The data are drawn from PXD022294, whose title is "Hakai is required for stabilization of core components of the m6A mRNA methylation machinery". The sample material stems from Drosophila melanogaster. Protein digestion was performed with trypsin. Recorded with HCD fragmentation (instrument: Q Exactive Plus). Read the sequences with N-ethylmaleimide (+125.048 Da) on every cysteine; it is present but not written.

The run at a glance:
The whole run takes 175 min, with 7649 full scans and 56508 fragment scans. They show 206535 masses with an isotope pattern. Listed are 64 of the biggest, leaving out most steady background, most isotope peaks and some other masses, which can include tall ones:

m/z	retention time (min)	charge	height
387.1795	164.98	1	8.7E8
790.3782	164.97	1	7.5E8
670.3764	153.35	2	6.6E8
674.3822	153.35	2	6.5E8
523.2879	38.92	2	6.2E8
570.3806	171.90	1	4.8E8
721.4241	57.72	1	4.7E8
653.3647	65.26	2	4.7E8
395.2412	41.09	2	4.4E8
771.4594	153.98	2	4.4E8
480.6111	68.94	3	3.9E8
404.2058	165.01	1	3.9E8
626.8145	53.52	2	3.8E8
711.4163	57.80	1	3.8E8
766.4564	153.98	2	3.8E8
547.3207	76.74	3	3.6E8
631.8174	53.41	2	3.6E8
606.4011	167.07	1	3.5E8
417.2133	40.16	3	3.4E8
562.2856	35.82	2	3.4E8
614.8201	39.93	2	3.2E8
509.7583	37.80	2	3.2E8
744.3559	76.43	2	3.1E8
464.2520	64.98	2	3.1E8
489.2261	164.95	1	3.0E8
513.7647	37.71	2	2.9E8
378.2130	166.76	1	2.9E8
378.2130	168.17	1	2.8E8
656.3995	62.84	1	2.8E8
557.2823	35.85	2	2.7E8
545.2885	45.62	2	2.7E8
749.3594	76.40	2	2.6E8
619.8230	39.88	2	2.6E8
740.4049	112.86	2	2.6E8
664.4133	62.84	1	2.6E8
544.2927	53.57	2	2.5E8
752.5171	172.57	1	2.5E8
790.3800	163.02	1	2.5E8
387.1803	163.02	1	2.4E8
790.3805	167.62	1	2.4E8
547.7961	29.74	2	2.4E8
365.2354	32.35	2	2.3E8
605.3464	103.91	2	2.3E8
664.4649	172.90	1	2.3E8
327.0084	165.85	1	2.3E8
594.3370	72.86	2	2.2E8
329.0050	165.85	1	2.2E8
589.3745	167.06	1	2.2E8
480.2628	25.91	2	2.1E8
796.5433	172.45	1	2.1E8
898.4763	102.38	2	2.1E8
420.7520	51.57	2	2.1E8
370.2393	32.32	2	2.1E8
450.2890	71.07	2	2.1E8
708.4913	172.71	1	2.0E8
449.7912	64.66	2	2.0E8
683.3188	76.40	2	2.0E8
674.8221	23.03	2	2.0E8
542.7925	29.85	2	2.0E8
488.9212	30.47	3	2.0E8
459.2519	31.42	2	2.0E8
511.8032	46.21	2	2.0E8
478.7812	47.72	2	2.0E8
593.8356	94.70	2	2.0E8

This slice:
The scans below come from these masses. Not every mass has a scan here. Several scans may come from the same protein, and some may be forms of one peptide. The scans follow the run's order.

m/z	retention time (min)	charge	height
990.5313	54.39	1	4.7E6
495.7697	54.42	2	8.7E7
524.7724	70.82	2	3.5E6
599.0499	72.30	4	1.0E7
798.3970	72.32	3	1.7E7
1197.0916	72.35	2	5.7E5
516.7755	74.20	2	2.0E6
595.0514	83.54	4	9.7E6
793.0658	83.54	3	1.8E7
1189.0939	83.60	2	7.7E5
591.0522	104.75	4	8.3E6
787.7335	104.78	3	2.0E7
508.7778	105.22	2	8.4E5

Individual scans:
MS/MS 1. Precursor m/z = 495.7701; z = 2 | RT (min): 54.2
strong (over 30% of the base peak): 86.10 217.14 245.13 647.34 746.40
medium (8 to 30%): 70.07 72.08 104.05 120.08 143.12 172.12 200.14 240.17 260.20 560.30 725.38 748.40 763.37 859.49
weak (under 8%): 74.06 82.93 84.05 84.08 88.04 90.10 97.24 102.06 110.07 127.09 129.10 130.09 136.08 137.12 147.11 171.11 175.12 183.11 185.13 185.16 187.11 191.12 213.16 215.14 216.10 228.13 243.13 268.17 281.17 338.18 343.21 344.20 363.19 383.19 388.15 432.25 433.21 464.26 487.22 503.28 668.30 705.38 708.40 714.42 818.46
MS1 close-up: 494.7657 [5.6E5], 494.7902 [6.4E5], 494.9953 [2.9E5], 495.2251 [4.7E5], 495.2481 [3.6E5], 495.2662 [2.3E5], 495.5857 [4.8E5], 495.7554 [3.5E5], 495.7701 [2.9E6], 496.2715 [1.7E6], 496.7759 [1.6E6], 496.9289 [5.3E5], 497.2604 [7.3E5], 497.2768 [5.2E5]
Ions assigned: immonium V 72.08 | immonium K-NH3 84.08 | immonium L/I 86.10 | immonium D 88.04 | immonium M 104.05 | y1-H2O 129.10 | y1-NH3 130.09 | y1 147.11 | internal LV-CO 185.16 | internal VS 187.11 | internal LV 213.16 | internal SGA 216.10 | a2 217.14 | b2 245.13 | y2 260.20 | b3 344.20 | y4 432.25 | y5 503.28 | y6 560.30 | y7 647.34 | y8 746.40 | y9 859.49
Rank 1: MLVSGAGDIK
Estimated probability: 99%
Alternatives: nothing close
Protein: Chaperonin containing TCP1 subunit 6 (CCT6, Q9VXQ5)

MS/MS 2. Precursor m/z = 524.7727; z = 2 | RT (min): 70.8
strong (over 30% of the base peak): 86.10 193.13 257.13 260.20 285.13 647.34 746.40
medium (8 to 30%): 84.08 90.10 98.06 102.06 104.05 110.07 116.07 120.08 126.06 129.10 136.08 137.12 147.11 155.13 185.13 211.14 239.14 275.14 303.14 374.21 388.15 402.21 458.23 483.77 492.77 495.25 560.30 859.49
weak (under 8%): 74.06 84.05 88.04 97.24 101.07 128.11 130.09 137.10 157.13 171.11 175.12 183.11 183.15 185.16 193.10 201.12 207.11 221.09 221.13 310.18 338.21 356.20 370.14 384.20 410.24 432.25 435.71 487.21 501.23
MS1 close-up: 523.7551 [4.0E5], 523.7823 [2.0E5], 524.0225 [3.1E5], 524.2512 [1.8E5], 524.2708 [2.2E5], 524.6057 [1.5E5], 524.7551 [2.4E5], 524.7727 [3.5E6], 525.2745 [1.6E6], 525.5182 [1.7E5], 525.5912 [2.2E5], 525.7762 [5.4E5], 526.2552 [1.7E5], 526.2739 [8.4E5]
Relative to scan 1, the neutral mass is about 58.01 Da heavier. Shared peaks include scan 1's y1, y2, y4, y6, y7, y8 and y9. Moved by the same mass: that scan's b2 to 303.14, b3 to 402.21.
Ions assigned: immonium K-NH3 84.08 | immonium L/I 86.10 | immonium D 88.04 | immonium M 104.05 | y1-H2O 129.10 | y1-NH3 130.09 | y1 147.11 | b2-CH4SO 239.14 | y2 260.20 | a2 275.14 | b2-H2O 285.13 | b2 303.14 | b3-CH4SO 338.21 | a3 374.21 | b3-H2O 384.20 | b3 402.21 | y4 432.25 | prec-CH4SO 2+ 492.77 | y6 560.30 | y7 647.34 | y8 746.40 | y9 859.49
Rank 1: [+42.0106]-M[+15.9949]LVSGAGDIK
Estimated probability: 90%
Alternatives: nothing close
Protein: Chaperonin containing TCP1 subunit 6 (CCT6, Q9VXQ5)

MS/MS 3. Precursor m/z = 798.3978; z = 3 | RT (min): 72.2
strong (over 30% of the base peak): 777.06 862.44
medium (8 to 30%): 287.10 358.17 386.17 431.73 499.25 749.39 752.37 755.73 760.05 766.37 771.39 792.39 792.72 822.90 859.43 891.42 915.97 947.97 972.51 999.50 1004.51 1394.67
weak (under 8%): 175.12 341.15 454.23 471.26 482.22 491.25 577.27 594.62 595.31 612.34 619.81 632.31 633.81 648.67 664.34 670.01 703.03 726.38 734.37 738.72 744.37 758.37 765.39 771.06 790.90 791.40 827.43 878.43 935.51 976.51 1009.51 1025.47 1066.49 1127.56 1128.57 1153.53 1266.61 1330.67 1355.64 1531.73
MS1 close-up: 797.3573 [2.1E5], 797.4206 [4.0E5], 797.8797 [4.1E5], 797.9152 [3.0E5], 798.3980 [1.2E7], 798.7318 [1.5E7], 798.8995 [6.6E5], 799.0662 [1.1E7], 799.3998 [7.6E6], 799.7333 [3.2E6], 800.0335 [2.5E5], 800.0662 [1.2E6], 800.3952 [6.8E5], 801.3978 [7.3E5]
Ions assigned: y1 175.12 | b3 287.10 | a4 358.17 | b4 386.17 | y8 2+ 431.73 | a5 471.26 | b5-NH3 482.22 | y9-H2O 2+ 491.25 | b5 499.25 | b10 2+ 577.27 | b6-NH3 595.31 | b6 612.34 | b11 2+ 633.81 | y6 664.34 | y18 3+ 703.03 | y13-CH4SO 2+ 726.38 | b7 749.39 | y13 2+ 758.37 | y20 3+ 760.05 | y7 765.39 | b13 2+ 766.37 | prec-CH4SO 3+ 777.06 | y14-CH4SO 2+ 790.90 | y14-CH4SO 2+ 13C 791.40 | prec-H2O 3+ 792.39 | prec-NH3 3+ 792.72 | y14 2+ 822.90 | y15-CH4SO 2+ 859.43 | y8 862.44 | b8 878.43 | y15 2+ 891.42 | y16-CH4SO 2+ 915.97 | y9-CH4SO 935.51 | y16 2+ 947.97 | y17-CH4SO 2+ 972.51 | y9 999.50 | y17 2+ 1004.51 | b9 1025.47 | y10 1127.56 | y10 13C 1128.57 | b10 1153.53 | b11 1266.61 | b12-CH4SO 1330.67 | b12 1394.67 | b13 1531.73
Rank 1: DGNVLLHEM[+15.9949]QIQHPTASM[+15.9949]IAR
Estimated probability: 99%
Alternatives: nothing close
Protein: Chaperonin containing TCP1 subunit 6 (CCT6, Q9VXQ5)

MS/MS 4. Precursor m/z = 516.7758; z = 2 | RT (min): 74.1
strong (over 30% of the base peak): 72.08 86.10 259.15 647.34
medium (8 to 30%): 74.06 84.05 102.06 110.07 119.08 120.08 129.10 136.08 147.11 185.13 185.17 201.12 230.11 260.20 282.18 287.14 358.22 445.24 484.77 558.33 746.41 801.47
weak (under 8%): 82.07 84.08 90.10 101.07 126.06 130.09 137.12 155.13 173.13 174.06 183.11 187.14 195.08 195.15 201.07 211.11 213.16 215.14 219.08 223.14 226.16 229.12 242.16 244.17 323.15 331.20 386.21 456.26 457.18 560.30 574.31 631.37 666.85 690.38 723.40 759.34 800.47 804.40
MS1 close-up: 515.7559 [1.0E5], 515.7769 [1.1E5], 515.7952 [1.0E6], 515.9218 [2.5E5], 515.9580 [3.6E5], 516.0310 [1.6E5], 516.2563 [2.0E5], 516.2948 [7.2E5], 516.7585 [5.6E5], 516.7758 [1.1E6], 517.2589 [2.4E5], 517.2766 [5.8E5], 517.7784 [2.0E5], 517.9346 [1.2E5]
Against scan 2, this peptide measures about 15.99 Da lighter. The peaks in common include scan 2's y1, y2, y6, y7 and y8. Shifted by that mass: scan 2's b2 to 287.14, b3 to 386.21.
Ions assigned: immonium V 72.08 | immonium K-NH3 84.08 | immonium L/I 86.10 | y1-H2O 129.10 | y1-NH3 130.09 | y1 147.11 | b1 174.06 | internal LV-CO 185.17 | internal DI-CO 201.12 | internal LV 213.16 | b2-CH4SO 223.14 | internal DI 229.12 | a2 259.15 | y2 260.20 | b2 287.14 | a3 358.22 | b3 386.21 | prec-CH4SO 2+ 484.77 | y6 560.30 | y7 647.34 | y8 746.41
Rank 1: [+26.0157]-M[+15.9949]LVSGAGDIK
Estimated probability: 90%
Alternatives: nothing close
Protein: Chaperonin containing TCP1 subunit 6 (CCT6, Q9VXQ5)

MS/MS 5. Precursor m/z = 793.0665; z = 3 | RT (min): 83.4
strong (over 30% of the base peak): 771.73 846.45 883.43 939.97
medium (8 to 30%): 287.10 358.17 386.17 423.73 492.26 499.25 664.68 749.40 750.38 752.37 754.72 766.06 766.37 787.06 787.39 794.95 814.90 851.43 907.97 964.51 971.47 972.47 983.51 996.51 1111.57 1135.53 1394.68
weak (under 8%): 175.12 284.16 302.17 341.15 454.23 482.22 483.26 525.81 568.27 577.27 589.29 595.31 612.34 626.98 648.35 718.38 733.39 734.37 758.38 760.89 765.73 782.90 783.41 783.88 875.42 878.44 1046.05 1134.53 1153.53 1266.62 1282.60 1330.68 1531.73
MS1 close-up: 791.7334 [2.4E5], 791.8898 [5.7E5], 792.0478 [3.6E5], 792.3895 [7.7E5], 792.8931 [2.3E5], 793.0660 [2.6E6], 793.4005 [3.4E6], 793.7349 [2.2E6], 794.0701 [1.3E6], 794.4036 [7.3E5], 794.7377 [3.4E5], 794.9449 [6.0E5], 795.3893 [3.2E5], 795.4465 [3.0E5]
Relative to scan 3, the neutral mass is about 15.99 Da lighter. Recurring here: scan 3's b8, b10, b10 2+, b11, b12, b13, b13 2+ and y1. Shifted by that mass, divided by the ion's charge: that scan's y6 to 648.35, y8 to 846.45, y8 2+ to 423.73, y9 to 983.51, y10 to 1111.57.
Ions assigned: y1 175.12 | b3 287.10 | a4 358.17 | b4 386.17 | y8 2+ 423.73 | b5-NH3 482.22 | y9-H2O 2+ 483.26 | y9 2+ 492.26 | b5 499.25 | b10-H2O 2+ 568.27 | b10 2+ 577.27 | b6-NH3 595.31 | b6 612.34 | y6 648.35 | y13-CH4SO 2+ 718.38 | b7 749.40 | y13 2+ 750.38 | y20 3+ 754.72 | b13 2+ 766.37 | prec-CH4SO 3+ 771.73 | prec-H2O 3+ 787.06 | prec-NH3 3+ 787.39 | b14 2+ 814.90 | y8 846.45 | y15-CH4SO 2+ 851.43 | b8 878.44 | y15 2+ 883.43 | y16-CH4SO 2+ 907.97 | y16 2+ 939.97 | y17-CH4SO 2+ 964.51 | y9 983.51 | y17 2+ 996.51 | y18 2+ 1046.05 | y10 1111.57 | b10-H2O 1135.53 | b10 1153.53 | b11 1266.62 | b12-CH4SO 1330.68 | b12 1394.68 | b13 1531.73
Rank 1: DGNVLLHEM[+15.9949]QIQHPTASMIAR
Estimated probability: 99%
Alternatives: nothing close
Protein: Chaperonin containing TCP1 subunit 6 (CCT6, Q9VXQ5)

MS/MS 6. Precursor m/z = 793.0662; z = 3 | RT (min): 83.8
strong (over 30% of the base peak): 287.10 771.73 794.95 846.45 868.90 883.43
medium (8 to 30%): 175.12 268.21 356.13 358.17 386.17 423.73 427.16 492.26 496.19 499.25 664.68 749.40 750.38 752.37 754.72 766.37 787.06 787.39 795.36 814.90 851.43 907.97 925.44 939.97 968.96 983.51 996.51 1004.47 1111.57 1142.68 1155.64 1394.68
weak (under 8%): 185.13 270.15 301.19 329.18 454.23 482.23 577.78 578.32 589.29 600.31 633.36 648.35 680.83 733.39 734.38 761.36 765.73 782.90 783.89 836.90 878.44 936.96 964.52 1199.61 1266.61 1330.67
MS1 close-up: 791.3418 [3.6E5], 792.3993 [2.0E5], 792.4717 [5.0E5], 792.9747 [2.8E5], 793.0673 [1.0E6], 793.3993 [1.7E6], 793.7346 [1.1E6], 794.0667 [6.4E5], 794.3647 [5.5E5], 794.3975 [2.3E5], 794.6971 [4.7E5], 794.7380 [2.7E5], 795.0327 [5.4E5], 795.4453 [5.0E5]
Same precursor as scan 5 and at about the same time. Shared peaks include that scan's y9, y9 2+, y10, y13 2+, y15 2+, y16 2+, y17 2+ and y20 3+.
Ions assigned: y1 175.12 | internal IA 185.13 | internal PTA 270.15 | b3 287.10 | a4 358.17 | b4 386.17 | y8 2+ 423.73 | b5-NH3 482.23 | y9 2+ 492.26 | b5 499.25 | y6 648.35 | b7 749.40 | y13 2+ 750.38 | y20 3+ 754.72 | b13 2+ 766.37 | prec-CH4SO 3+ 771.73 | prec-H2O 3+ 787.06 | prec-NH3 3+ 787.39 | b14 2+ 814.90 | y8 846.45 | y15-CH4SO 2+ 851.43 | b8 878.44 | y15 2+ 883.43 | y16-CH4SO 2+ 907.97 | y16 2+ 939.97 | y17-CH4SO 2+ 964.52 | y9 983.51 | y17 2+ 996.51 | y10 1111.57 | b11 1266.61 | b12-CH4SO 1330.67 | b12 1394.68
Rank 1: DGNVLLHEM[+15.9949]QIQHPTASMIAR
Estimated probability: 99%
Alternatives: nothing close
Protein: Chaperonin containing TCP1 subunit 6 (CCT6, Q9VXQ5)

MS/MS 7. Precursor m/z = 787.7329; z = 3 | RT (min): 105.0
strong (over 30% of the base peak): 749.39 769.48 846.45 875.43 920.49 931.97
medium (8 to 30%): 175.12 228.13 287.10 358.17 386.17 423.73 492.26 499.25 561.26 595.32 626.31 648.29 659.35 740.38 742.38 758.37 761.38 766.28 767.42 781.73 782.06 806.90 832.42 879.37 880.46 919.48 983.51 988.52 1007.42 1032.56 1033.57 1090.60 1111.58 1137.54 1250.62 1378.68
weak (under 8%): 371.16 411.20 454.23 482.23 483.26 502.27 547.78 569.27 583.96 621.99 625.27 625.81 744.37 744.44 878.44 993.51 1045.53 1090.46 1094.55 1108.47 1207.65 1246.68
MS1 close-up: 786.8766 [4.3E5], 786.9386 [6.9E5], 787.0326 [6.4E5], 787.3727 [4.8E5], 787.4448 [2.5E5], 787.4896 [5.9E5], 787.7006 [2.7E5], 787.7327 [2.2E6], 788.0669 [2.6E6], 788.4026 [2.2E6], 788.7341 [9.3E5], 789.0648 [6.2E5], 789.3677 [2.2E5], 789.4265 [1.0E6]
Against scan 6, this peptide measures about 16.00 Da lighter. Recurring here: scan 6's b7, b8, y1, y8, y8 2+, y9, y9 2+ and y10. Shifted by that mass, divided by the ion's charge: scan 6's b11 to 1250.62, b12 to 1378.68, b13 2+ to 758.37, b14 2+ to 806.90, y13 2+ to 742.38.
Ions assigned: y1 175.12 | b3 287.10 | a4 358.17 | b4 386.17 | y8 2+ 423.73 | b5-NH3 482.23 | y9-H2O 2+ 483.26 | y9 2+ 492.26 | b5 499.25 | b10 2+ 569.27 | b11 2+ 625.81 | y13 2+ 742.38 | b7 749.39 | b13 2+ 758.37 | prec-H2O 3+ 781.73 | prec-NH3 3+ 782.06 | b14 2+ 806.90 | y8 846.45 | y15 2+ 875.43 | b8 878.44 | y16 2+ 931.97 | y9 983.51 | y17 2+ 988.52 | y10-NH3 1094.55 | y10 1111.58 | b10 1137.54 | b11 1250.62 | b12 1378.68
Rank 1: DGNVLLHEMQIQHPTASMIAR
Estimated probability: 99%
Alternatives: nothing close
Protein: Chaperonin containing TCP1 subunit 6 (CCT6, Q9VXQ5)
Looks chimeric with: CEHDGVLQTPSGEPQFM[+15.9949]TIK [z=3] - b6 766.28 | b7 879.37 | y7 880.46 | b8 1007.42 | b9 1108.47

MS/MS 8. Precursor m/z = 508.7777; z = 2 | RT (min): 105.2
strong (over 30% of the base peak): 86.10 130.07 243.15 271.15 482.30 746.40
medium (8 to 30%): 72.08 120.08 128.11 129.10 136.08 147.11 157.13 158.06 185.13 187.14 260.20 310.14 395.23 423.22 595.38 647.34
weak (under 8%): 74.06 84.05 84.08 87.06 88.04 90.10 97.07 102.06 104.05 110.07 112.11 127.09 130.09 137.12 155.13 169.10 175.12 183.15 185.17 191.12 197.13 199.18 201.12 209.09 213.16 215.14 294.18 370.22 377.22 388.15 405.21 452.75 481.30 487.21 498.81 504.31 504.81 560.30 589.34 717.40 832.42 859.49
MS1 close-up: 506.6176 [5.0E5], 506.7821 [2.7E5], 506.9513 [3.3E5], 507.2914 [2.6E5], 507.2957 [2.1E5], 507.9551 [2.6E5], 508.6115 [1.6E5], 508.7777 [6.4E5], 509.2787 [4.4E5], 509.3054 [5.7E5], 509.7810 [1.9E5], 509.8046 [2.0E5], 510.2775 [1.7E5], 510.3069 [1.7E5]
Against scan 4, this peptide measures about 16.00 Da lighter. Shared peaks include that scan's y1, y2, y6, y7 and y8. Moved by the same mass: scan 4's b1 to 158.06, b2 to 271.15, b3 to 370.22.
Ions assigned: immonium V 72.08 | immonium K-NH3 84.08 | immonium L/I 86.10 | immonium D 88.04 | immonium M 104.05 | y1-H2O 129.10 | a1 130.07 | y1-NH3 130.09 | y1 147.11 | b1 158.06 | internal LV-CO 185.17 | internal LV 213.16 | a2 243.15 | y2 260.20 | b2 271.15 | b3 370.22 | y6 560.30 | y7 647.34 | y8 746.40 | y9 859.49
Rank 1: [+26.0157]-MLVSGAGDIK
Estimated probability: 90%
Alternatives: nothing close
Protein: Chaperonin containing TCP1 subunit 6 (CCT6, Q9VXQ5)

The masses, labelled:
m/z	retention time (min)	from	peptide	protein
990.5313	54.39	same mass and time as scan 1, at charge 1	MLVSGAGDIK	CCT6
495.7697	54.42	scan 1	MLVSGAGDIK	CCT6
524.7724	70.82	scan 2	[+42.0106]-M[+15.9949]LVSGAGDIK	CCT6
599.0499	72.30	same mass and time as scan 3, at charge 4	DGNVLLHEM[+15.9949]QIQHPTASM[+15.9949]IAR	CCT6
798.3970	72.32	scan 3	DGNVLLHEM[+15.9949]QIQHPTASM[+15.9949]IAR	CCT6
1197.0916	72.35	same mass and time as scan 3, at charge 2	DGNVLLHEM[+15.9949]QIQHPTASM[+15.9949]IAR	CCT6
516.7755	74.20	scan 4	[+26.0157]-M[+15.9949]LVSGAGDIK	CCT6
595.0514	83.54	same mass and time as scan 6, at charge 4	DGNVLLHEM[+15.9949]QIQHPTASMIAR	CCT6
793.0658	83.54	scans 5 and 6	DGNVLLHEM[+15.9949]QIQHPTASMIAR	CCT6
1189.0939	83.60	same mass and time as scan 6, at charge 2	DGNVLLHEM[+15.9949]QIQHPTASMIAR	CCT6
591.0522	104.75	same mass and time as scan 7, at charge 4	DGNVLLHEMQIQHPTASMIAR	CCT6
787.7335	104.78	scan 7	DGNVLLHEMQIQHPTASMIAR	CCT6
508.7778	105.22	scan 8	[+26.0157]-MLVSGAGDIK	CCT6

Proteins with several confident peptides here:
- Scans 1, 2, 3, 4, 5, 6, 7 and 8: 2 peptides of Chaperonin containing TCP1 subunit 6 (CCT6, Q9VXQ5). These scans cover residues 46-55 and 59-79 of its 533 residues.